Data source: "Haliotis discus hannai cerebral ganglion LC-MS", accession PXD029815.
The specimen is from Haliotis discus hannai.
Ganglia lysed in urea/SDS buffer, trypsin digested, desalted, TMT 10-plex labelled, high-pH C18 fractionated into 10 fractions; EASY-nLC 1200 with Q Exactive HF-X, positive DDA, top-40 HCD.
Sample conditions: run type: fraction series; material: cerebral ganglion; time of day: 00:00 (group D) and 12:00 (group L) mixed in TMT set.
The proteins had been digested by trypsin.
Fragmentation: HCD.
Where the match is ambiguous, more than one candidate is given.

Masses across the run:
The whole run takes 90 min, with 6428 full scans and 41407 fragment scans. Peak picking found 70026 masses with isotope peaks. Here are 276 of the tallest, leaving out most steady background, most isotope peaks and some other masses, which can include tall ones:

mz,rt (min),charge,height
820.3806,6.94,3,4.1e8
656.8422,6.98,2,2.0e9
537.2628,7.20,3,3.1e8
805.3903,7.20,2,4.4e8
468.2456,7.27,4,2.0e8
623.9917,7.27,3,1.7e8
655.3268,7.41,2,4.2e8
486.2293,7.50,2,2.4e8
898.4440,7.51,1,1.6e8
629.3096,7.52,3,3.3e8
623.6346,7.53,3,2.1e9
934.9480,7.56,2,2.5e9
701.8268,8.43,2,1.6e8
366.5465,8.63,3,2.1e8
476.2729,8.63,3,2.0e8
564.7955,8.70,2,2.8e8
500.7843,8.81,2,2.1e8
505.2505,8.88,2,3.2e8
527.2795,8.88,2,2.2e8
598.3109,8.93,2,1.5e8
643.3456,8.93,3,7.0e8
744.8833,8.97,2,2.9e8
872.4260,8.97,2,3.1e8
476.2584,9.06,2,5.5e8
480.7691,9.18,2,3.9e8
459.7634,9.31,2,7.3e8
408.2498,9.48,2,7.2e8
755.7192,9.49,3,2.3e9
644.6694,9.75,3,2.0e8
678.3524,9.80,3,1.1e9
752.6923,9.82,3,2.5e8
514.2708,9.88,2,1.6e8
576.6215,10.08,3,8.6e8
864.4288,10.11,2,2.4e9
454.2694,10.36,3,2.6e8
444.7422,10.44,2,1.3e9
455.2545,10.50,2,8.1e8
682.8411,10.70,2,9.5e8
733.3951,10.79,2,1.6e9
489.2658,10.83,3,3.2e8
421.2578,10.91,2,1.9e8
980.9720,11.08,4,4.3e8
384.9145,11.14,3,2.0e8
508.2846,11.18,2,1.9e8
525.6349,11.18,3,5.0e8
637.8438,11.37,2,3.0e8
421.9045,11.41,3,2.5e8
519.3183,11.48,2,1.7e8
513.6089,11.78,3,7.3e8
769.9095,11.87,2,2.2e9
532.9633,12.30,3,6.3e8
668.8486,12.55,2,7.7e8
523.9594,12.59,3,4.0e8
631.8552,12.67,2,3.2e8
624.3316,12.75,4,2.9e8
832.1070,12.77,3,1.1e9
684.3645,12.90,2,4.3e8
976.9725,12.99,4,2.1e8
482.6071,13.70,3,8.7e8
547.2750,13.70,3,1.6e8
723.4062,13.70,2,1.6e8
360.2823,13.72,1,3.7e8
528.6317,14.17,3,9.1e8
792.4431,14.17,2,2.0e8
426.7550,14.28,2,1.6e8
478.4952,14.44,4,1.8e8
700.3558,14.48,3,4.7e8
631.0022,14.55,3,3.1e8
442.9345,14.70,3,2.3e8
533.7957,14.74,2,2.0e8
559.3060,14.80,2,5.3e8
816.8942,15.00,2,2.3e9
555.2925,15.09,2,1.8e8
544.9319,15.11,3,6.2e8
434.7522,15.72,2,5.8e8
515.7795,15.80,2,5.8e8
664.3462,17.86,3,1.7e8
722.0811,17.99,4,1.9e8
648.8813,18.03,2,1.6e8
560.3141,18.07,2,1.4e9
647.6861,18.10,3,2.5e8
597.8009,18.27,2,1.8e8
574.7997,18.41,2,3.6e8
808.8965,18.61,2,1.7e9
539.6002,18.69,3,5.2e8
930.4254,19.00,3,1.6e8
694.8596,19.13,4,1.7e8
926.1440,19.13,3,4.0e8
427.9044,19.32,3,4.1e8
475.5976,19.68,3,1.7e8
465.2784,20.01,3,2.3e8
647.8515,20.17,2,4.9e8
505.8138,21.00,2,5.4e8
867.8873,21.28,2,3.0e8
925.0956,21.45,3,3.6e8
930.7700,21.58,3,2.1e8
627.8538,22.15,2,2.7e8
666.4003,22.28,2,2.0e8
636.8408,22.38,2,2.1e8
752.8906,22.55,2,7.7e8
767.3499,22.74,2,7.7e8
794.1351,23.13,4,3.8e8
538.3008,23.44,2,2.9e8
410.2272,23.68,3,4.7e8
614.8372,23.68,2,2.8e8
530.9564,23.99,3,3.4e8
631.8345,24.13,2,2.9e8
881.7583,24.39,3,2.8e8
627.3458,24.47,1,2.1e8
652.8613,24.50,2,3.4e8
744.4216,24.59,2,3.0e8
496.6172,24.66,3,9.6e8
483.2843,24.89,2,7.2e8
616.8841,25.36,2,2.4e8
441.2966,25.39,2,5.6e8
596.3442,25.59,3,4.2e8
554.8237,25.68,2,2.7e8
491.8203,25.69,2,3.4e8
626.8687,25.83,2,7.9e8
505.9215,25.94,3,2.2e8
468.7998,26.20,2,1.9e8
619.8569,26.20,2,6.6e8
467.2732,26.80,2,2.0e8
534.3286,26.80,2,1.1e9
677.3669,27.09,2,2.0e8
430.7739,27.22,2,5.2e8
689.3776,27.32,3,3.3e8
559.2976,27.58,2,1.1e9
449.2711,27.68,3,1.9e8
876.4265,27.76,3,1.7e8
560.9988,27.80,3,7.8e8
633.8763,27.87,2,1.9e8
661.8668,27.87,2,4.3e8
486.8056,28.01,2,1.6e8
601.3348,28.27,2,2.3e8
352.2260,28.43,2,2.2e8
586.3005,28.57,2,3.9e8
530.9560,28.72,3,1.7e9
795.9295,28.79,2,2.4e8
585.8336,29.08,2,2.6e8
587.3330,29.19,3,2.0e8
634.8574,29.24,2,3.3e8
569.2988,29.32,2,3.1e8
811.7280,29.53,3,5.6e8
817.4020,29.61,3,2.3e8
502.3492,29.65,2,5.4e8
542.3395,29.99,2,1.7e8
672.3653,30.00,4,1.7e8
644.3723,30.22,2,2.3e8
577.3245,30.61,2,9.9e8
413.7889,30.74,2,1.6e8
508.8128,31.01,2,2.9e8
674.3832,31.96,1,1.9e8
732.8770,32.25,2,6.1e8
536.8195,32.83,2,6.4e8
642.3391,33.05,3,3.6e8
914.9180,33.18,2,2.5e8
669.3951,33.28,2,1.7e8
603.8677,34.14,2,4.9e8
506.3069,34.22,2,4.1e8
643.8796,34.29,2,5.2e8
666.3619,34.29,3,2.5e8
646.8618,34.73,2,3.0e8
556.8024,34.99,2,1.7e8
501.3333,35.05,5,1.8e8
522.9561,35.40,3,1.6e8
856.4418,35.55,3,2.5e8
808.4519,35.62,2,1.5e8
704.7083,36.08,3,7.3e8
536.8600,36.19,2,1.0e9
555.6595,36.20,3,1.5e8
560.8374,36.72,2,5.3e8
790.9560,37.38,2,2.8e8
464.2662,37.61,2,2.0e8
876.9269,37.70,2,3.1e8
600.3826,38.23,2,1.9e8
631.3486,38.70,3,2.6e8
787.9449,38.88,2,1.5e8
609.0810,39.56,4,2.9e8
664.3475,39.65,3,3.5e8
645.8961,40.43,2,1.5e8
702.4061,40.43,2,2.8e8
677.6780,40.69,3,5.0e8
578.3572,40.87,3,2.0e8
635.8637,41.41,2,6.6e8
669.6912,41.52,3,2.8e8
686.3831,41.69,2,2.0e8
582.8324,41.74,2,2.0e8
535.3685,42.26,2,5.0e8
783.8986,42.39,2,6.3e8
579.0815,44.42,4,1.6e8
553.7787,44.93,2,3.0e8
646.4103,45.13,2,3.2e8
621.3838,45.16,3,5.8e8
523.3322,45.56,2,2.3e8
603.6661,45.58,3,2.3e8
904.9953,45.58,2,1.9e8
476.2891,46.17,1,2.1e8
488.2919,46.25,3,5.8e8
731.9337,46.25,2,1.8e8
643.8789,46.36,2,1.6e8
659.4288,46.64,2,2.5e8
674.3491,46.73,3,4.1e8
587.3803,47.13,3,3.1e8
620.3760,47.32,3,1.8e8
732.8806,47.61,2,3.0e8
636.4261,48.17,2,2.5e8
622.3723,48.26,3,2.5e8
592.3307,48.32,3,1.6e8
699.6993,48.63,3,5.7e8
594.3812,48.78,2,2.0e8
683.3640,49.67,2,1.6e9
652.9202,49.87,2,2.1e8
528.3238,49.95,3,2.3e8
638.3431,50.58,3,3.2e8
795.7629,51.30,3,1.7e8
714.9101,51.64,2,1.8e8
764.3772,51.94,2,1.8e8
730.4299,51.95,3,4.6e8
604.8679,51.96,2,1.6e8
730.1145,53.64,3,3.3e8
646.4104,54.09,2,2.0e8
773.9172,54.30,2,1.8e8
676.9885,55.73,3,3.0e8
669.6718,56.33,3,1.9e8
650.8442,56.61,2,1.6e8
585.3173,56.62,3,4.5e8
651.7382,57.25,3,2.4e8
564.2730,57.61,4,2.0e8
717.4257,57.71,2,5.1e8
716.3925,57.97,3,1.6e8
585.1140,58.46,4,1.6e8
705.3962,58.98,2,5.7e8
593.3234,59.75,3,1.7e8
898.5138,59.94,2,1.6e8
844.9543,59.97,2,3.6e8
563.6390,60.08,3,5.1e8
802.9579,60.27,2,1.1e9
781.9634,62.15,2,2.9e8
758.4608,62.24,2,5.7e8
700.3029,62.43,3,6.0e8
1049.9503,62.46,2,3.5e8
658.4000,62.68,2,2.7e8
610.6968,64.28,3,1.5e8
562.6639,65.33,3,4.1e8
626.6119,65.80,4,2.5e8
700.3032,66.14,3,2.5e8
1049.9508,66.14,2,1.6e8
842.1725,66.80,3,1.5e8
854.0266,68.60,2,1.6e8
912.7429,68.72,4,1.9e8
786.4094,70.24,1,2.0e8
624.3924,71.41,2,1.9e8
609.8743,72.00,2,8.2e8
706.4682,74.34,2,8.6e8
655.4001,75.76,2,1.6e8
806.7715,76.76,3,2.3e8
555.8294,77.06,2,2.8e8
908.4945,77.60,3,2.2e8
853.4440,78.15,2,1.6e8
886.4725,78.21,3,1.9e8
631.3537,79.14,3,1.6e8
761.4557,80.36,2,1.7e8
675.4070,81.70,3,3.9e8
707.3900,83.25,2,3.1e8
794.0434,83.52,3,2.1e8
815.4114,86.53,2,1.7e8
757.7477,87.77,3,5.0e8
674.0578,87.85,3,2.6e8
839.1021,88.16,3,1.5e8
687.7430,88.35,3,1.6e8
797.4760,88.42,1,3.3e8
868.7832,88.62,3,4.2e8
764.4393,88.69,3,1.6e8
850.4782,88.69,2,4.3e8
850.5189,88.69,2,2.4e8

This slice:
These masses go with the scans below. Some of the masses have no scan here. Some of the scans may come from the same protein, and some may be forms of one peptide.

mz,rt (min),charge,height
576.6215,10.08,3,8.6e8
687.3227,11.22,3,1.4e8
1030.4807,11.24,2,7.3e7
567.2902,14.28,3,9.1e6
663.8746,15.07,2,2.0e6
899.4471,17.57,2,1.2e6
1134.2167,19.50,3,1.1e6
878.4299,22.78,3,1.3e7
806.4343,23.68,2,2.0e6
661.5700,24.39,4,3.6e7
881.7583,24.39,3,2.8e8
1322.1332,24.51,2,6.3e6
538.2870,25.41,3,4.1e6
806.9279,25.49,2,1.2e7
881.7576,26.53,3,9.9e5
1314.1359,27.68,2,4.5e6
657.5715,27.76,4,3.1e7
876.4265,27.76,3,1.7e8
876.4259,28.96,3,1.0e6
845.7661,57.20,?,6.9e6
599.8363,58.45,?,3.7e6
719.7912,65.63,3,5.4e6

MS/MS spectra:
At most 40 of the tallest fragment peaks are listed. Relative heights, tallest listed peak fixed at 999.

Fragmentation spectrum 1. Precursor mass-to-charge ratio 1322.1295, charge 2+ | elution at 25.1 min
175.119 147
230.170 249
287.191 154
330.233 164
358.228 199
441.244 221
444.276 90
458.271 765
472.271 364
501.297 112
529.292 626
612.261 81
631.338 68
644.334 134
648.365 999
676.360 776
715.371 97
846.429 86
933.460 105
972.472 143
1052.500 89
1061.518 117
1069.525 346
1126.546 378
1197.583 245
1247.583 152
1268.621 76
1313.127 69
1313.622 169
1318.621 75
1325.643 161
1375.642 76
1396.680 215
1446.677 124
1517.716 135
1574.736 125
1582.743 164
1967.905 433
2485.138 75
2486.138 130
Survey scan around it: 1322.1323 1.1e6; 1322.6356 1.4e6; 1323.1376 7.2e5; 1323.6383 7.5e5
Sequence: (+229.16)-GANGFP(+15.99)GSQGEAGAAGPP(+15.99)GSAGEP(+15.99)GLR
Confidence: 75%
Lower-ranked matches: -
From: Type I collagen (A0A3G1ZIU1, Haliotis discus), if the peptide is right
Matched peaks: {"y1": 175.119, "cleaved tag": 230.170, "b1": 287.191, "a2": 330.233, "b2": 358.228, "y4-NH3": 441.244, "a3": 444.276, "y4": 458.271, "b3": 472.271, "a4": 501.297, "b4": 529.292, "y6": 644.334, "a5": 648.365, "b5": 676.360, "y7": 715.371, "b7": 846.429, "b8": 933.460, "y10": 972.472, "y11-NH3": 1052.500, "b9": 1061.518, "y11": 1069.525, "y12": 1126.546, "y13": 1197.583, "b11": 1247.583, "y14": 1268.621, "parent-H2O++": 1313.127, "parent-NH3++": 1313.622, "b12": 1318.621, "y15": 1325.643, "b13": 1375.642, "y16": 1396.680, "b14": 1446.677, "b15": 1517.716, "b16": 1574.736, "y18": 1582.743, "y22": 1967.905}

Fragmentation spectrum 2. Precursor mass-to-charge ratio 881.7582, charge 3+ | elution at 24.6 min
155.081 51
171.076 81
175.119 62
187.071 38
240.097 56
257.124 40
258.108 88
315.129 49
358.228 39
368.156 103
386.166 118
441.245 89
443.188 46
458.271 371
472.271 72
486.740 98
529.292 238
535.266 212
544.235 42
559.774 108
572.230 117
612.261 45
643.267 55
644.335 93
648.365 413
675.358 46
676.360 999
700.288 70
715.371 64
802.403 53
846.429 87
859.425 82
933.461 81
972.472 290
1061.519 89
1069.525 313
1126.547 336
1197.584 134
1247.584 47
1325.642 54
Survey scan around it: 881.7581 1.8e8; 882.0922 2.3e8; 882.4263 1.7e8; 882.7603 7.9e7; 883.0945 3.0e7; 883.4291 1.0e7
Sequence: (+229.16)-GANGFP(+15.99)GSQGEAGAAGPP(+15.99)GSAGEP(+15.99)GLR
Confidence: 75%
Lower-ranked matches: -
From: Type I collagen (A0A3G1ZIU1, Haliotis discus), if the peptide is right
Matched peaks: {"int. GP": 155.081, "int. P(+15.99)G": 171.076, "y1": 175.119, "int. GE": 187.071, "int. P(+15.99)GS-H2O": 240.097, "int. GAAG": 257.124, "int. P(+15.99)GS": 258.108, "int. QGE": 315.129, "b2": 358.228, "int. P(+15.99)GSQ": 386.166, "y4-NH3": 441.245, "int. P(+15.99)GSQG": 443.188, "y4": 458.271, "b3": 472.271, "y10++": 486.740, "b4": 529.292, "y11++": 535.266, "int. P(+15.99)GSQGE": 572.230, "y6": 644.335, "a5": 648.365, "b5": 676.360, "y7": 715.371, "y8": 802.403, "b7": 846.429, "y9": 859.425, "b8": 933.461, "y10": 972.472, "b9": 1061.519, "y11": 1069.525, "y12": 1126.547, "y13": 1197.584, "b11": 1247.584, "y15": 1325.642}

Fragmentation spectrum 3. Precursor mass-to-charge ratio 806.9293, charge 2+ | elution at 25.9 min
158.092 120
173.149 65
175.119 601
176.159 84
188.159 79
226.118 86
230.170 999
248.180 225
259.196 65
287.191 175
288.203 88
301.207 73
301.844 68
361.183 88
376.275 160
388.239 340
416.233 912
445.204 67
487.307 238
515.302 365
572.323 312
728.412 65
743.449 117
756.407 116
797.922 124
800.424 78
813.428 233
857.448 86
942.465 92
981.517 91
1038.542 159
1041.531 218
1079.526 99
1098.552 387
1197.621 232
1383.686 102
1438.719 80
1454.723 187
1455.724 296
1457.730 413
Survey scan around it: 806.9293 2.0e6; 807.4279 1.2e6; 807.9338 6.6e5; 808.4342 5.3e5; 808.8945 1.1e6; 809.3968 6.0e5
Sequence: (+229.16)-GEVGPSGPAGLTGQ(+0.98)R
Confidence: 98%
Lower-ranked matches: -
From: Type I collagen (A0A3G1ZIU1, Haliotis discus)
Matched peaks: {"y1-NH3": 158.092, "y1": 175.119, "int. GPA": 226.118, "cleaved tag": 230.170, "a1": 259.196, "b1": 287.191, "y3": 361.183, "a2": 388.239, "b2": 416.233, "y4-NH3": 445.204, "a3": 487.307, "b3": 515.302, "b4": 572.323, "a6": 728.412, "b6": 756.407, "parent-H2O++": 797.922, "y8": 800.424, "b7": 813.428, "y9": 857.448, "b9": 981.517, "b10": 1038.542, "y11": 1041.531, "y12": 1098.552, "y13": 1197.621}

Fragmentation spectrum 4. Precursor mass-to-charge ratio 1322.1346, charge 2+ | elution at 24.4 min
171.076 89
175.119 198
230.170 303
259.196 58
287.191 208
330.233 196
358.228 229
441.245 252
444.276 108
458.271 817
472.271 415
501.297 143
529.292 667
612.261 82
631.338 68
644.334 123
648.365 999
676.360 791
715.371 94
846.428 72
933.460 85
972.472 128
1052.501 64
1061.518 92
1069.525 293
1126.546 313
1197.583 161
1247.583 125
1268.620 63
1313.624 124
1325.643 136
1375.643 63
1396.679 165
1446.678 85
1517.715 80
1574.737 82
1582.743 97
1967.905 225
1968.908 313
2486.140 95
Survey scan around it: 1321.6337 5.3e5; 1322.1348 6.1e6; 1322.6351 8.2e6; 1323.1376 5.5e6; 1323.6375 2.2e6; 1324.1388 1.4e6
Sequence: (+229.16)-GANGFP(+15.99)GSQGEAGAAGPP(+15.99)GSAGEP(+15.99)GLR
Confidence: 75%
Lower-ranked matches: -
From: Type I collagen (A0A3G1ZIU1, Haliotis discus), if the peptide is right
Matched peaks: {"int. P(+15.99)G": 171.076, "y1": 175.119, "cleaved tag": 230.170, "a1": 259.196, "b1": 287.191, "a2": 330.233, "b2": 358.228, "y4-NH3": 441.245, "a3": 444.276, "y4": 458.271, "b3": 472.271, "a4": 501.297, "b4": 529.292, "y6": 644.334, "a5": 648.365, "b5": 676.360, "y7": 715.371, "b7": 846.428, "b8": 933.460, "y10": 972.472, "y11-NH3": 1052.501, "b9": 1061.518, "y11": 1069.525, "y12": 1126.546, "y13": 1197.583, "b11": 1247.583, "y14": 1268.620, "parent-NH3++": 1313.624, "y15": 1325.643, "b13": 1375.643, "y16": 1396.679, "b14": 1446.678, "b15": 1517.715, "b16": 1574.737, "y18": 1582.743, "y22": 1967.905, "y22 isotope": 1968.908}

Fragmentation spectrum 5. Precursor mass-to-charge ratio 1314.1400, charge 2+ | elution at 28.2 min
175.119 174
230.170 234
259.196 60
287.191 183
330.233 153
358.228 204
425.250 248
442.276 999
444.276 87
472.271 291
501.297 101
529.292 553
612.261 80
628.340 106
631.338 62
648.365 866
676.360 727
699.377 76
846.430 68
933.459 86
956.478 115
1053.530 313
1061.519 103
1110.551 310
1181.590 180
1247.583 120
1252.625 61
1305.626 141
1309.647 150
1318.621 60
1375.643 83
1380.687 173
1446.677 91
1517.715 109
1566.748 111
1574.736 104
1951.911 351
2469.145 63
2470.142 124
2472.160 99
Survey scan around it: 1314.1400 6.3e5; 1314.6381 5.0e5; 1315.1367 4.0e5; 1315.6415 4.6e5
Sequence: (+229.16)-GANGFP(+15.99)GSQGEAGAAGPP(+15.99)GSAGEPGLR
Confidence: 75%
Lower-ranked matches: -
From: Type I collagen (A0A3G1ZIU1, Haliotis discus), if the peptide is right
Matched peaks: {"y1": 175.119, "cleaved tag": 230.170, "a1": 259.196, "b1": 287.191, "a2": 330.233, "b2": 358.228, "y4-NH3": 425.250, "y4": 442.276, "a3": 444.276, "b3": 472.271, "a4": 501.297, "b4": 529.292, "y6": 628.340, "a5": 648.365, "b5": 676.360, "y7": 699.377, "b7": 846.430, "b8": 933.459, "y10": 956.478, "y11": 1053.530, "b9": 1061.519, "y12": 1110.551, "y13": 1181.590, "b11": 1247.583, "y14": 1252.625, "parent-NH3++": 1305.626, "y15": 1309.647, "b12": 1318.621, "b13": 1375.643, "y16": 1380.687, "b14": 1446.677, "b15": 1517.715, "y18": 1566.748, "b16": 1574.736, "y22": 1951.911}

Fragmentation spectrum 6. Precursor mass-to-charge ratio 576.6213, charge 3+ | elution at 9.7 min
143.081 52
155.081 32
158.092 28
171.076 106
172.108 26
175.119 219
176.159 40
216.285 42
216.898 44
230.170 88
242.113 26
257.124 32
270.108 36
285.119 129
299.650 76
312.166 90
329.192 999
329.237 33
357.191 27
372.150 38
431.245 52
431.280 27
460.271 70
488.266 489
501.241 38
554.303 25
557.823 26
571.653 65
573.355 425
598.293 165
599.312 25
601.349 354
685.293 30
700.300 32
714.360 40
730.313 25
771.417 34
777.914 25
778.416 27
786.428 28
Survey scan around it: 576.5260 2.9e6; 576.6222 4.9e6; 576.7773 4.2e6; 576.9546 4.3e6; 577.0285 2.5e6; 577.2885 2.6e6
Sequence: (+229.16)-GSGGIP(+15.99)GNSGTPGDPGR
Confidence: 70%
Lower-ranked matches: -
From: Type I collagen (A0A3G1ZIU1, Haliotis discus), if the peptide is right
Matched peaks: {"int. P(+15.99)G-CO": 143.081, "int. PG": 155.081, "y1-NH3": 158.092, "int. P(+15.99)G": 171.076, "y1": 175.119, "cleaved tag": 230.170, "int. PGD": 270.108, "int. P(+15.99)GN": 285.119, "y6++": 299.650, "y3-NH3": 312.166, "y3": 329.192, "int. P(+15.99)GNS": 372.150, "b3": 431.245, "a4": 460.271, "b4": 488.266, "y5": 501.241, "a5": 573.355, "y6": 598.293, "b5": 601.349, "b7": 771.417}

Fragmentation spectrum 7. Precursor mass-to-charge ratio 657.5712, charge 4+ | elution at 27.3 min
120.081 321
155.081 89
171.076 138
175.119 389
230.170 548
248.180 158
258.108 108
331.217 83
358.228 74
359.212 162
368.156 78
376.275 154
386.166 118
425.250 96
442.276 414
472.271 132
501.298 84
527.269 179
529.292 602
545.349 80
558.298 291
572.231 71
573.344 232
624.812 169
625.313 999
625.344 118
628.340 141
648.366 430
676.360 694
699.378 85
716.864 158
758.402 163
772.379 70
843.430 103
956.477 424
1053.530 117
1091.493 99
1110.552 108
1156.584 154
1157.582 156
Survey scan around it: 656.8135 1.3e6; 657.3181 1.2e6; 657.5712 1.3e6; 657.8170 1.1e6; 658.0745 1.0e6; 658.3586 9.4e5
Sequence: (+229.16)-GANGFP(+15.99)GSQGEAGAAGPP(+15.99)GSAGEPGLR
Confidence: 35%
Lower-ranked matches: -
From: Type I collagen (A0A3G1ZIU1, Haliotis discus), if the peptide is right
Matched peaks: {"Imm-F": 120.081, "int. GP": 155.081, "int. P(+15.99)G": 171.076, "y1": 175.119, "cleaved tag": 230.170, "int. P(+15.99)GS": 258.108, "b2": 358.228, "int. P(+15.99)GSQ": 386.166, "y4-NH3": 425.250, "y4": 442.276, "b3": 472.271, "a4": 501.298, "y11++": 527.269, "b4": 529.292, "int. P(+15.99)GSQGE": 572.231, "y6": 628.340, "a5": 648.366, "b5": 676.360, "y7": 699.378, "b6-NH3": 772.379, "y9": 843.430, "y10": 956.477, "y11": 1053.530, "y12": 1110.552}

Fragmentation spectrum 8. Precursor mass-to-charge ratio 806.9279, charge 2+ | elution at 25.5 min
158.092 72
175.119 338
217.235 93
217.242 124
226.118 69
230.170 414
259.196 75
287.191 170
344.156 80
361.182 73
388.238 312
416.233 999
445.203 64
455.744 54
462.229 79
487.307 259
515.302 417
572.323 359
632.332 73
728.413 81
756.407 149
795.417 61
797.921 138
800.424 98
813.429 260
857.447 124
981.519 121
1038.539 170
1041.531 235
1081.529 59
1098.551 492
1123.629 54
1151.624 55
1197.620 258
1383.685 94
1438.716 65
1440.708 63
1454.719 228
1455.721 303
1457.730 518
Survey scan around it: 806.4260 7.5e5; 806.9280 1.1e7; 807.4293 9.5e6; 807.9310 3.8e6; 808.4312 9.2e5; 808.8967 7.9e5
Same precursor as scan 3 and at about the same time. Shared peaks include scan 3's b10, y1, y3, y8, y9, y11, y12 and y13.
Sequence: (+229.16)-GEVGPSGPAGLTGQ(+0.98)R
Confidence: 98%
Lower-ranked matches: -
From: Type I collagen (A0A3G1ZIU1, Haliotis discus)
Matched peaks: {"y1-NH3": 158.092, "y1": 175.119, "int. GPA": 226.118, "cleaved tag": 230.170, "a1": 259.196, "b1": 287.191, "y3-NH3": 344.156, "y3": 361.182, "a2": 388.238, "b2": 416.233, "y4-NH3": 445.203, "y4": 462.229, "a3": 487.307, "b3": 515.302, "b4": 572.323, "y6": 632.332, "a6": 728.413, "b6": 756.407, "b7-H2O": 795.417, "parent-H2O++": 797.921, "y8": 800.424, "b7": 813.429, "y9": 857.447, "b9": 981.519, "b10": 1038.539, "y11": 1041.531, "y12-NH3": 1081.529, "y12": 1098.551, "a11": 1123.629, "b11": 1151.624, "y13": 1197.620}

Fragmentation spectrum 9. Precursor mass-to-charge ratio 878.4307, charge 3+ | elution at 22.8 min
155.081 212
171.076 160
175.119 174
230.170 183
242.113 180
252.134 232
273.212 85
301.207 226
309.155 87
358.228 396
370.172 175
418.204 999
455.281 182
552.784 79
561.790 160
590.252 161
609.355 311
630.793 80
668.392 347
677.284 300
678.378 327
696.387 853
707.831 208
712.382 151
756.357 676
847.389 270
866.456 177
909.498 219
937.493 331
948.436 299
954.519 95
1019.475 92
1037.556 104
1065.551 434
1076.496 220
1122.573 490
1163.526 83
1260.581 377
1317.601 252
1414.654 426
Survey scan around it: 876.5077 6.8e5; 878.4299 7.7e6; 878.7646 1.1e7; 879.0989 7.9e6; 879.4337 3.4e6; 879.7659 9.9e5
Sequence: (+229.16)-AGPPGSP(+15.99)GAQGPPGPSGATGLSGDGGER
Confidence: 75%
Lower-ranked matches: -
From: Type I collagen (A0A3G1ZIU1, Haliotis discus), if the peptide is right
Matched peaks: {"int. GP": 155.081, "int. P(+15.99)G": 171.076, "y1": 175.119, "cleaved tag": 230.170, "int. PGS": 242.113, "int. GPP": 252.134, "a1": 273.212, "b1": 301.207, "int. GPPG": 309.155, "b2": 358.228, "int. P(+15.99)GAQ": 370.172, "y4": 418.204, "b3": 455.281, "y6": 590.252, "b5": 609.355, "y14++": 630.793, "a6": 668.392, "y7": 677.284, "b6-H2O": 678.378, "b6": 696.387, "y16++": 707.831, "y17++": 756.357, "y9": 847.389, "b8": 866.456, "a9": 909.498, "b9": 937.493, "y10": 948.436, "y11": 1019.475, "a10": 1037.556, "b10": 1065.551, "y12": 1076.496, "b11": 1122.573, "y13": 1163.526, "y14": 1260.581, "y15": 1317.601, "y16": 1414.654}

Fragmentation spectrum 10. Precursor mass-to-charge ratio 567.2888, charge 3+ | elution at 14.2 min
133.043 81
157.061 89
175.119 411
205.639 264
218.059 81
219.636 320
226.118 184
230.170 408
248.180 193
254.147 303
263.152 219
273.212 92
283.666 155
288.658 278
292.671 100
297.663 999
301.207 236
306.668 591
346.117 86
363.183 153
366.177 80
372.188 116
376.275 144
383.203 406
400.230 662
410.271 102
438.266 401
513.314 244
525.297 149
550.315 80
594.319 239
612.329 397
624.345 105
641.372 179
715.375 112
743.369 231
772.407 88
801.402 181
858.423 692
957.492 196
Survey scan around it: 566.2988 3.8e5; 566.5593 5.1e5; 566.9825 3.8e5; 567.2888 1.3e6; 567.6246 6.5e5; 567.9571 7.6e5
Sequence: no reliable match

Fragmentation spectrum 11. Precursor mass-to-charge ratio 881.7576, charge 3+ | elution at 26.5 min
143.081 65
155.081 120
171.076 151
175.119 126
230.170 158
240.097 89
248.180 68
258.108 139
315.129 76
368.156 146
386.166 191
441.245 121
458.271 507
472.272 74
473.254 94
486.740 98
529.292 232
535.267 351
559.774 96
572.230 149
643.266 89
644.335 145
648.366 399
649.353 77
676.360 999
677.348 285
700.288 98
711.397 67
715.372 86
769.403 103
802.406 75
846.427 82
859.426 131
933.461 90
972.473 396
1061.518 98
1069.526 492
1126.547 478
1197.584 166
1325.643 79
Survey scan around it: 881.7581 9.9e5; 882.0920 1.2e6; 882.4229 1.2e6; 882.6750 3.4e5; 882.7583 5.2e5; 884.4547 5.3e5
Sequence: (+229.16)-GANGFP(+15.99)GSQGEAGAAGPP(+15.99)GSAGEP(+15.99)GLR
Confidence: 75%
Lower-ranked matches: -
From: Type I collagen (A0A3G1ZIU1, Haliotis discus), if the peptide is right
Matched peaks: {"int. AA": 143.081, "int. GP": 155.081, "int. P(+15.99)G": 171.076, "y1": 175.119, "cleaved tag": 230.170, "int. P(+15.99)GS-H2O": 240.097, "int. P(+15.99)GS": 258.108, "int. QGE": 315.129, "int. P(+15.99)GSQ": 386.166, "y4-NH3": 441.245, "y4": 458.271, "b3": 472.272, "y10++": 486.740, "b4": 529.292, "y11++": 535.267, "int. P(+15.99)GSQGE": 572.230, "y6": 644.335, "a5": 648.366, "b5": 676.360, "y7": 715.372, "y8": 802.406, "b7": 846.427, "y9": 859.426, "b8": 933.461, "y10": 972.473, "b9": 1061.518, "y11": 1069.526, "y12": 1126.547, "y13": 1197.584, "y15": 1325.643}

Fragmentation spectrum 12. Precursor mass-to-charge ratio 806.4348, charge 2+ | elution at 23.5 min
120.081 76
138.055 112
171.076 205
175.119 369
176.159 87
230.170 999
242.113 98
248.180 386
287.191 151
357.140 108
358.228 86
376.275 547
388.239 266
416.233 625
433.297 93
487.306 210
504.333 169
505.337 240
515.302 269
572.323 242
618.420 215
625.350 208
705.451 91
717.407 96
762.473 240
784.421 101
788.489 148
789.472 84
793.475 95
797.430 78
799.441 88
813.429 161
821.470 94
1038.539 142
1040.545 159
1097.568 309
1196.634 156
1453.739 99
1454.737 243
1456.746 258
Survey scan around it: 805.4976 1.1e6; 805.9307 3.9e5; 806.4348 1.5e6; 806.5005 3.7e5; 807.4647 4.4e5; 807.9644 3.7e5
Compared with scan 8, the neutral mass is about 0.99 Da lighter. The peaks in common include that scan's b1, b2, b3, b4, b7, b10 and y1. Moved by the same mass: that scan's y8 to 799.441, y11 to 1040.545, y12 to 1097.568, y13 to 1196.634.
Sequence: (+229.16)-GEVGPSGPAGLTGQR
Confidence: 99%
Lower-ranked matches: -
From: Type I collagen (A0A3G1ZIU1, Haliotis discus)
Matched peaks: {"y1": 175.119, "cleaved tag": 230.170, "int. GPS": 242.113, "b1": 287.191, "a2": 388.239, "b2": 416.233, "a3": 487.306, "b3": 515.302, "b4": 572.323, "parent-H2O++": 797.430, "y8": 799.441, "b7": 813.429, "b10": 1038.539, "y11": 1040.545, "y12": 1097.568, "y13": 1196.634}

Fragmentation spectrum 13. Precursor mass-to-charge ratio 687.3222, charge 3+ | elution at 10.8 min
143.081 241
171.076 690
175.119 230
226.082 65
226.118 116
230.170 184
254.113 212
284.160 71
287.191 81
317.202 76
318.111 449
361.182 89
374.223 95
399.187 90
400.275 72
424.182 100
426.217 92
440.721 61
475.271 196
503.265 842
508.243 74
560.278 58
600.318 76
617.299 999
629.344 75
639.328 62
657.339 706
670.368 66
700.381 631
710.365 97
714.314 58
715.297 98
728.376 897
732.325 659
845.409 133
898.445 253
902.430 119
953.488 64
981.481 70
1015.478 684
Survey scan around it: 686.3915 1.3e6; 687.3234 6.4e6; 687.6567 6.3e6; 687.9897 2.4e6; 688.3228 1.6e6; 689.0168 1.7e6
Sequence: (+229.16)-SGEPGAP(+15.99)GM(+15.99)P(+15.99)GLDGAQGER
Confidence: 75%
Lower-ranked matches: -
From: Type I collagen (A0A3G1ZIU1, Haliotis discus), if the peptide is right
Matched peaks: {"int. P(+15.99)G-CO": 143.081, "int. P(+15.99)G": 171.076, "y1": 175.119, "int. PGA": 226.118, "cleaved tag": 230.170, "int. P(+15.99)GL": 284.160, "b1": 317.202, "int. P(+15.99)GM(+15.99)": 318.111, "y3": 361.182, "b2": 374.223, "int. P(+15.99)GLD": 399.187, "a3": 475.271, "b3": 503.265, "y10++": 508.243, "y5": 560.278, "b4": 600.318, "y6": 617.299, "a5": 629.344, "b5-H2O": 639.328, "b5": 657.339, "a6": 700.381, "b6-H2O": 710.365, "y7-H2O": 714.314, "y7-NH3": 715.297, "b6": 728.376, "y7": 732.325, "y8": 845.409, "b8": 898.445, "y9": 902.430, "b9-CH4SO": 981.481, "y10": 1015.478}

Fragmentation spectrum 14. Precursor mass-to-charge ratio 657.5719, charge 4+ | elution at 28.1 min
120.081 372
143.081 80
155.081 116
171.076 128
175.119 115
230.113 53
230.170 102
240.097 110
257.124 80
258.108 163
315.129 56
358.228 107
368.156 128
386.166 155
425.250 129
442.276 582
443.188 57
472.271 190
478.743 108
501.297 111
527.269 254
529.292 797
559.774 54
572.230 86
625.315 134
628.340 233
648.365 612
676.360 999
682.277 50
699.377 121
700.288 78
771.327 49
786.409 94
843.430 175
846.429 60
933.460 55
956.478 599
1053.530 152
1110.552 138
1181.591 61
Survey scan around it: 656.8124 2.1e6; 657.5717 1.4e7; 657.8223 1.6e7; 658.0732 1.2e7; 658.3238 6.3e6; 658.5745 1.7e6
Sequence: (+229.16)-GANGFP(+15.99)GSQGEAGAAGPP(+15.99)GSAGEPGLR
Confidence: 75%
Lower-ranked matches: -
From: Type I collagen (A0A3G1ZIU1, Haliotis discus), if the peptide is right
Matched peaks: {"Imm-F": 120.081, "int. AA": 143.081, "int. GP": 155.081, "int. P(+15.99)G": 171.076, "y1": 175.119, "cleaved tag": 230.170, "int. P(+15.99)GS-H2O": 240.097, "int. GAAG": 257.124, "int. P(+15.99)GS": 258.108, "int. QGE": 315.129, "b2": 358.228, "int. P(+15.99)GSQ": 386.166, "y4-NH3": 425.250, "y4": 442.276, "int. P(+15.99)GSQG": 443.188, "b3": 472.271, "y10++": 478.743, "a4": 501.297, "y11++": 527.269, "b4": 529.292, "int. P(+15.99)GSQGE": 572.230, "y6": 628.340, "a5": 648.365, "b5": 676.360, "y7": 699.377, "y8": 786.409, "y9": 843.430, "b7": 846.429, "b8": 933.460, "y10": 956.478, "y11": 1053.530, "y12": 1110.552, "y13": 1181.591}

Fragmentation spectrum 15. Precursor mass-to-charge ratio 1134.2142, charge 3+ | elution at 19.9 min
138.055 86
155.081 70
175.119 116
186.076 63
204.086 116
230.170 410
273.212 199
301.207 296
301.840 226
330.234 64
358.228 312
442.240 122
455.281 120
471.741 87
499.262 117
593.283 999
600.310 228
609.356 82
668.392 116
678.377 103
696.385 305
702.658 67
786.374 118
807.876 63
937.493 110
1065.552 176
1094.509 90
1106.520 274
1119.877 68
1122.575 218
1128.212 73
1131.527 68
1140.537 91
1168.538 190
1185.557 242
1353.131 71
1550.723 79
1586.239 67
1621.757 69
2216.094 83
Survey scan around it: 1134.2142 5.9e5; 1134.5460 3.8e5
Sequence: (+229.16)-AGPPGSP(+15.99)GAQGPPGPSGATGLSGDGGERGETGPP(+15.99)GR
Confidence: 35%
Lower-ranked matches: -
From: Type I collagen (A0A3G1ZIU1, Haliotis discus), if the peptide is right
Matched peaks: {"int. GP": 155.081, "y1": 175.119, "cleaved tag": 230.170, "a1": 273.212, "b1": 301.207, "a2": 330.234, "b2": 358.228, "y4": 442.240, "b3": 455.281, "y9++": 471.741, "y5": 499.262, "y12++": 593.283, "y6": 600.310, "b5": 609.356, "a6": 668.392, "b6-H2O": 678.377, "b6": 696.385, "y8": 786.374, "y17++": 807.876, "b9": 937.493, "b10": 1065.552, "b11": 1122.575, "parent-H2O+++": 1128.212, "y25-NH3++": 1131.527, "y26++": 1168.538, "y12": 1185.557, "y30++": 1353.131, "y35++": 1550.723, "b24": 2216.094}

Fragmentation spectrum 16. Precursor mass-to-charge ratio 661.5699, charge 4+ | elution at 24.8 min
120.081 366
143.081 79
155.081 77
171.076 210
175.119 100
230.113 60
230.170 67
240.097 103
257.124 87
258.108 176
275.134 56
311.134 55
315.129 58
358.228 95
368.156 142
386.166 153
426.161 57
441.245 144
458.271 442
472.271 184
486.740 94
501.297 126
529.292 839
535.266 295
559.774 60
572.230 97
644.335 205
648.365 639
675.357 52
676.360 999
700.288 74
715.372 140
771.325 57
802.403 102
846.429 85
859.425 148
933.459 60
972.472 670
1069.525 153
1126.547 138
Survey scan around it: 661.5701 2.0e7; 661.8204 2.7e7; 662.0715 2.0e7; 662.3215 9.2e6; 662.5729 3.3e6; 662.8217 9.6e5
Sequence: (+229.16)-GANGFP(+15.99)GSQGEAGAAGPP(+15.99)GSAGEP(+15.99)GLR
Confidence: 75%
Lower-ranked matches: -
From: Type I collagen (A0A3G1ZIU1, Haliotis discus), if the peptide is right
Matched peaks: {"Imm-F": 120.081, "int. AA": 143.081, "int. GP": 155.081, "int. P(+15.99)G": 171.076, "y1": 175.119, "cleaved tag": 230.170, "int. P(+15.99)GS-H2O": 240.097, "int. GAAG": 257.124, "int. P(+15.99)GS": 258.108, "int. QGE": 315.129, "b2": 358.228, "int. P(+15.99)GSQ": 386.166, "y4-NH3": 441.245, "y4": 458.271, "b3": 472.271, "y10++": 486.740, "a4": 501.297, "b4": 529.292, "y11++": 535.266, "int. P(+15.99)GSQGE": 572.230, "y6": 644.335, "a5": 648.365, "b5": 676.360, "y7": 715.372, "y8": 802.403, "b7": 846.429, "y9": 859.425, "b8": 933.459, "y10": 972.472, "y11": 1069.525, "y12": 1126.547}

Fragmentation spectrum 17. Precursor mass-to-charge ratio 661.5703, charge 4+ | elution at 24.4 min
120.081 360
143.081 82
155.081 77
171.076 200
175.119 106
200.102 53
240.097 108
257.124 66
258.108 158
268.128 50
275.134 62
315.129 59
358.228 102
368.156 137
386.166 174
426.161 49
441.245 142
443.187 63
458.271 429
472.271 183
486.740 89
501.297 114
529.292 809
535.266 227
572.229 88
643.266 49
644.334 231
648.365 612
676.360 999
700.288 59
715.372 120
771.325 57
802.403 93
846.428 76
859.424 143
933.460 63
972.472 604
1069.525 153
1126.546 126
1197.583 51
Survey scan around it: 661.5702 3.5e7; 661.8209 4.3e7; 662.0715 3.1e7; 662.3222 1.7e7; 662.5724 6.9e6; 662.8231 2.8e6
Sequence: (+229.16)-GANGFP(+15.99)GSQGEAGAAGPP(+15.99)GSAGEP(+15.99)GLR
Confidence: 75%
Lower-ranked matches: -
From: Type I collagen (A0A3G1ZIU1, Haliotis discus), if the peptide is right
Matched peaks: {"Imm-F": 120.081, "int. AA": 143.081, "int. GP": 155.081, "int. P(+15.99)G": 171.076, "y1": 175.119, "int. AGA": 200.102, "int. P(+15.99)GS-H2O": 240.097, "int. GAAG": 257.124, "int. P(+15.99)GS": 258.108, "int. GPP(+15.99)": 268.128, "int. QGE": 315.129, "b2": 358.228, "int. P(+15.99)GSQ": 386.166, "y4-NH3": 441.245, "int. P(+15.99)GSQG": 443.187, "y4": 458.271, "b3": 472.271, "y10++": 486.740, "a4": 501.297, "b4": 529.292, "y11++": 535.266, "int. P(+15.99)GSQGE": 572.229, "y6": 644.334, "a5": 648.365, "b5": 676.360, "y7": 715.372, "y8": 802.403, "b7": 846.428, "y9": 859.424, "b8": 933.460, "y10": 972.472, "y11": 1069.525, "y12": 1126.546, "y13": 1197.583}

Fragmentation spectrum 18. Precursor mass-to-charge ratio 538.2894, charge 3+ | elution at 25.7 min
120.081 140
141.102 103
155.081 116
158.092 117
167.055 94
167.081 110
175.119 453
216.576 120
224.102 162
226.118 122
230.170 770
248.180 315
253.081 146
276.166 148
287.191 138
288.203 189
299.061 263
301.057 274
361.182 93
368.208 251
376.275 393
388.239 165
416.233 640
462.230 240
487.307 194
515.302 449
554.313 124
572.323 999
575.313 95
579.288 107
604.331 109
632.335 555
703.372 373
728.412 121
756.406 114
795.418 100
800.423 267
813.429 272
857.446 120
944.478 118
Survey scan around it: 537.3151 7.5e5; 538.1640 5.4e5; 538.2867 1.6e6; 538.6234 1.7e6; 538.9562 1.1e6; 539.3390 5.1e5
Same neutral mass as scan 3, at another charge and at about the same time. The peaks in common include that scan's b3, b4, b6, b7, y1, y3, y8 and y9.
Sequence: (+229.16)-GEVGPSGPAGLTGQ(+0.98)R
Confidence: 98%
Lower-ranked matches: -
From: Type I collagen (A0A3G1ZIU1, Haliotis discus)
Matched peaks: {"int. GP": 155.081, "y1-NH3": 158.092, "y1": 175.119, "int. GPA": 226.118, "cleaved tag": 230.170, "b1": 287.191, "y3": 361.182, "a2": 388.239, "b2": 416.233, "y4": 462.230, "a3": 487.307, "b3": 515.302, "b4-H2O": 554.313, "b4": 572.323, "y5": 575.313, "y6": 632.335, "y7": 703.372, "a6": 728.412, "b6": 756.406, "b7-H2O": 795.418, "y8": 800.423, "b7": 813.429, "y9": 857.446, "y10": 944.478}

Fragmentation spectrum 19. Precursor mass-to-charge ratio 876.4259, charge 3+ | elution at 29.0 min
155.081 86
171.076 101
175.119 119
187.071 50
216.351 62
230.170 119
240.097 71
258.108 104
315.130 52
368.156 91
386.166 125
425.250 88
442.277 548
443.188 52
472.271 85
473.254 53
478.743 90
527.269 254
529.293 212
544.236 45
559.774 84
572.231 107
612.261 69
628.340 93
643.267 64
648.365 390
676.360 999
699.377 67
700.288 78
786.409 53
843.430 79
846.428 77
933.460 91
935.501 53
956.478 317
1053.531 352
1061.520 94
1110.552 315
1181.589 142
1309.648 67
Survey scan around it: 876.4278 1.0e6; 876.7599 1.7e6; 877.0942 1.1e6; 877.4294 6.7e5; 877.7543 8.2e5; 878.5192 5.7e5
Sequence: (+229.16)-GANGFP(+15.99)GSQGEAGAAGPP(+15.99)GSAGEPGLR
Confidence: 75%
Lower-ranked matches: -
From: Type I collagen (A0A3G1ZIU1, Haliotis discus), if the peptide is right
Matched peaks: {"int. GP": 155.081, "int. P(+15.99)G": 171.076, "y1": 175.119, "int. GE": 187.071, "cleaved tag": 230.170, "int. P(+15.99)GS-H2O": 240.097, "int. P(+15.99)GS": 258.108, "int. QGE": 315.130, "int. P(+15.99)GSQ": 386.166, "y4-NH3": 425.250, "y4": 442.277, "int. P(+15.99)GSQG": 443.188, "b3": 472.271, "y10++": 478.743, "y11++": 527.269, "b4": 529.293, "int. P(+15.99)GSQGE": 572.231, "y6": 628.340, "a5": 648.365, "b5": 676.360, "y7": 699.377, "y8": 786.409, "y9": 843.430, "b7": 846.428, "b8": 933.460, "y10": 956.478, "y11": 1053.531, "b9": 1061.520, "y12": 1110.552, "y13": 1181.589, "y15": 1309.648}

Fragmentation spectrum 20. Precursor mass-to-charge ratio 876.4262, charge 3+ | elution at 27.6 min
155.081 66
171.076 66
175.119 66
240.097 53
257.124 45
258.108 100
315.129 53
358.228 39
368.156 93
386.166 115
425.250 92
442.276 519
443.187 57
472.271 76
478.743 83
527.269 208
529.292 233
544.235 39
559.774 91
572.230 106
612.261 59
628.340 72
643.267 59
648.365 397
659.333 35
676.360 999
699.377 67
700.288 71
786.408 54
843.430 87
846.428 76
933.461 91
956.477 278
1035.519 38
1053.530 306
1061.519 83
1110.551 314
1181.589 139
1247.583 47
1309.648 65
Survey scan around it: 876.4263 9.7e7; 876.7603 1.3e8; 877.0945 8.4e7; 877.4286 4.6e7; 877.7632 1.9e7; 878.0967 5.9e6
Sequence: (+229.16)-GANGFP(+15.99)GSQGEAGAAGPP(+15.99)GSAGEPGLR
Confidence: 75%
Lower-ranked matches: -
From: Type I collagen (A0A3G1ZIU1, Haliotis discus), if the peptide is right
Matched peaks: {"int. GP": 155.081, "int. P(+15.99)G": 171.076, "y1": 175.119, "int. P(+15.99)GS-H2O": 240.097, "int. GAAG": 257.124, "int. P(+15.99)GS": 258.108, "int. QGE": 315.129, "b2": 358.228, "int. P(+15.99)GSQ": 386.166, "y4-NH3": 425.250, "y4": 442.276, "int. P(+15.99)GSQG": 443.187, "b3": 472.271, "y10++": 478.743, "y11++": 527.269, "b4": 529.292, "int. P(+15.99)GSQGE": 572.230, "y6": 628.340, "a5": 648.365, "b5-NH3": 659.333, "b5": 676.360, "y7": 699.377, "y8": 786.408, "y9": 843.430, "b7": 846.428, "b8": 933.461, "y10": 956.477, "y11-H2O": 1035.519, "y11": 1053.530, "b9": 1061.519, "y12": 1110.551, "y13": 1181.589, "b11": 1247.583, "y15": 1309.648}

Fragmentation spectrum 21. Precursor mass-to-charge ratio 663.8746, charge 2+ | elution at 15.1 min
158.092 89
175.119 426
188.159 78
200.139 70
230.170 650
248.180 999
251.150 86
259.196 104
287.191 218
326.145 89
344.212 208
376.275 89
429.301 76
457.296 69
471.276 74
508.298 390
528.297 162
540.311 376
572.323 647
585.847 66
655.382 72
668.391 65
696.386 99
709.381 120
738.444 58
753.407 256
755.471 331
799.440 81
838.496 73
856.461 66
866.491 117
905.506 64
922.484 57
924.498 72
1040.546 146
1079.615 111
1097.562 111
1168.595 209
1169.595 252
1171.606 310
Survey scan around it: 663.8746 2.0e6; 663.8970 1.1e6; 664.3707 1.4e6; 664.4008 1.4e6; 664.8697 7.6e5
Relative to scan 12, the neutral mass is about 285.12 Da lighter. Recurring here: that scan's b1, y1, y8 and y11. Shifted by that mass: that scan's b7 to 528.297 (b4 here), b10 to 753.407 (b7 here).
Sequence: (+229.16)-GPSGPAGLTGQR
Confidence: 90%
Lower-ranked matches: -
From: Type I collagen (A0A3G1ZIU1, Haliotis discus)
Matched peaks: {"y1-NH3": 158.092, "y1": 175.119, "cleaved tag": 230.170, "a1": 259.196, "b1": 287.191, "b3": 471.276, "b4": 528.297, "a6": 668.391, "b6": 696.386, "b7": 753.407, "y8": 799.440, "a8": 838.496, "y9": 856.461, "b8": 866.491, "y11": 1040.546}

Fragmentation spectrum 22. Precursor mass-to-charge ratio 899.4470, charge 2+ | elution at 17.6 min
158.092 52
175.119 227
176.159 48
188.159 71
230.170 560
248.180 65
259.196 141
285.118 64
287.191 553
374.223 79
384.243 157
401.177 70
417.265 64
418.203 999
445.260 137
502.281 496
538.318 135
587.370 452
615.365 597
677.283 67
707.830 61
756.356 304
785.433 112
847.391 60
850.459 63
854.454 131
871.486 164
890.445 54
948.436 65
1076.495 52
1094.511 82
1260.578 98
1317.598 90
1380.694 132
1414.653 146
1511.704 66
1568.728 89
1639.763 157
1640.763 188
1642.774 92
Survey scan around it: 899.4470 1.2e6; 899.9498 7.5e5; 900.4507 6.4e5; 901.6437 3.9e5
Sequence: (+229.16)-GPPGPSGATGLSGDGGER
Confidence: 99%
Lower-ranked matches: -
From: Type I collagen (A0A3G1ZIU1, Haliotis discus)
Matched peaks: {"y1-NH3": 158.092, "y1": 175.119, "cleaved tag": 230.170, "a1": 259.196, "b1": 287.191, "b2": 384.243, "y4-NH3": 401.177, "y4": 418.203, "b4": 538.318, "y7": 677.283, "y16++": 707.830, "y17++": 756.356, "y9": 847.391, "b8": 850.459, "parent-H2O++": 890.445, "y10": 948.436, "y12": 1076.495, "y14": 1260.578, "y15": 1317.598, "b14": 1380.694, "y16": 1414.653, "y17": 1511.704}

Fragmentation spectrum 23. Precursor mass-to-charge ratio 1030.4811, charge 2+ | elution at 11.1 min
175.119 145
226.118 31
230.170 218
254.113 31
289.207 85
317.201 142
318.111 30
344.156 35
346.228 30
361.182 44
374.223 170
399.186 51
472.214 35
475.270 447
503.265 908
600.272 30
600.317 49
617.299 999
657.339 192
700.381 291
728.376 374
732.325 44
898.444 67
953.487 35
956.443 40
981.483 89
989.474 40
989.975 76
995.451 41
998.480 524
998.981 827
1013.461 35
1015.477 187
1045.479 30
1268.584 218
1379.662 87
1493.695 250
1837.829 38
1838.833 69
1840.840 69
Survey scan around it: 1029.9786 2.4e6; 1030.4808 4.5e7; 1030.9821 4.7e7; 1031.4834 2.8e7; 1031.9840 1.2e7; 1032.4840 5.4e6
Sequence: (+229.16)-SGEPGAP(+15.99)GM(+15.99)P(+15.99)GLDGAQGER
Confidence: 75%
Lower-ranked matches: -
From: Type I collagen (A0A3G1ZIU1, Haliotis discus), if the peptide is right
Matched peaks: {"y1": 175.119, "int. PGA": 226.118, "cleaved tag": 230.170, "a1": 289.207, "b1": 317.201, "int. P(+15.99)GM(+15.99)": 318.111, "y3-NH3": 344.156, "a2": 346.228, "y3": 361.182, "b2": 374.223, "int. P(+15.99)GLD": 399.186, "y4-NH3": 472.214, "a3": 475.270, "b3": 503.265, "y6-NH3": 600.272, "b4": 600.317, "y6": 617.299, "b5": 657.339, "a6": 700.381, "b6": 728.376, "y7": 732.325, "b8": 898.444, "b9-CH4SO": 981.483, "parent-CH4SO++": 998.480, "parent-CH4SO++ isotope": 998.981, "y10": 1015.477, "b9": 1045.479, "y13-CH4SO": 1268.584, "b13-CH4SO": 1379.662, "y16-CH4SO": 1493.695}

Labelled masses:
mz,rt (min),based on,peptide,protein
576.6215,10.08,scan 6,(+229.16)-GSGGIP(+15.99)GNSGTPGDPGR (uncertain),"Type I collagen (A0A3G1ZIU1), if the peptide is right"
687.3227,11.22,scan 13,(+229.16)-SGEPGAP(+15.99)GM(+15.99)P(+15.99)GLDGAQGER (uncertain),"Type I collagen (A0A3G1ZIU1), if the peptide is right"
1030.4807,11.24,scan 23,(+229.16)-SGEPGAP(+15.99)GM(+15.99)P(+15.99)GLDGAQGER (uncertain),"Type I collagen (A0A3G1ZIU1), if the peptide is right"
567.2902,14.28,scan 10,unknown,-
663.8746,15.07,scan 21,(+229.16)-GPSGPAGLTGQR,Type I collagen (A0A3G1ZIU1)
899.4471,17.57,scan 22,(+229.16)-GPPGPSGATGLSGDGGER,Type I collagen (A0A3G1ZIU1)
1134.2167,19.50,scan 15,(+229.16)-AGPPGSP(+15.99)GAQGPPGPSGATGLSGDGGERGETGPP(+15.99)GR (only a guess),"Type I collagen (A0A3G1ZIU1), if the peptide is right"
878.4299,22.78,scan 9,(+229.16)-AGPPGSP(+15.99)GAQGPPGPSGATGLSGDGGER (uncertain),"Type I collagen (A0A3G1ZIU1), if the peptide is right"
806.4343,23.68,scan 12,(+229.16)-GEVGPSGPAGLTGQR,Type I collagen (A0A3G1ZIU1)
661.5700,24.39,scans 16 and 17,(+229.16)-GANGFP(+15.99)GSQGEAGAAGPP(+15.99)GSAGEP(+15.99)GLR (uncertain),"Type I collagen (A0A3G1ZIU1), if the peptide is right"
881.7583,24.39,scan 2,(+229.16)-GANGFP(+15.99)GSQGEAGAAGPP(+15.99)GSAGEP(+15.99)GLR (uncertain),"Type I collagen (A0A3G1ZIU1), if the peptide is right"
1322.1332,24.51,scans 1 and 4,(+229.16)-GANGFP(+15.99)GSQGEAGAAGPP(+15.99)GSAGEP(+15.99)GLR (uncertain),"Type I collagen (A0A3G1ZIU1), if the peptide is right"
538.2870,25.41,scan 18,(+229.16)-GEVGPSGPAGLTGQ(+0.98)R,Type I collagen (A0A3G1ZIU1)
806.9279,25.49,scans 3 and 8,(+229.16)-GEVGPSGPAGLTGQ(+0.98)R,Type I collagen (A0A3G1ZIU1)
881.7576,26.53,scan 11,(+229.16)-GANGFP(+15.99)GSQGEAGAAGPP(+15.99)GSAGEP(+15.99)GLR (uncertain),"Type I collagen (A0A3G1ZIU1), if the peptide is right"
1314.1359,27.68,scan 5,(+229.16)-GANGFP(+15.99)GSQGEAGAAGPP(+15.99)GSAGEPGLR (uncertain),"Type I collagen (A0A3G1ZIU1), if the peptide is right"
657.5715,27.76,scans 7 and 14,(+229.16)-GANGFP(+15.99)GSQGEAGAAGPP(+15.99)GSAGEPGLR (uncertain),"Type I collagen (A0A3G1ZIU1), if the peptide is right"
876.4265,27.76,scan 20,(+229.16)-GANGFP(+15.99)GSQGEAGAAGPP(+15.99)GSAGEPGLR (uncertain),"Type I collagen (A0A3G1ZIU1), if the peptide is right"
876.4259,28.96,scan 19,(+229.16)-GANGFP(+15.99)GSQGEAGAAGPP(+15.99)GSAGEPGLR (uncertain),"Type I collagen (A0A3G1ZIU1), if the peptide is right"
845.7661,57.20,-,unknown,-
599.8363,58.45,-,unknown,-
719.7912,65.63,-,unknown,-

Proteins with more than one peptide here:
- Scans 3, 8, 12, 18, 21 and 22: 3 peptides of Type I collagen (A0A3G1ZIU1, Haliotis discus). These scans cover residues 829-846 and 1006-1020 of its 1378 residues. Scans 1, 2, 4, 5, 6, 7, 9, 11, 13, 14, 15, 16, 17, 19, 20 and 23 may belong here too.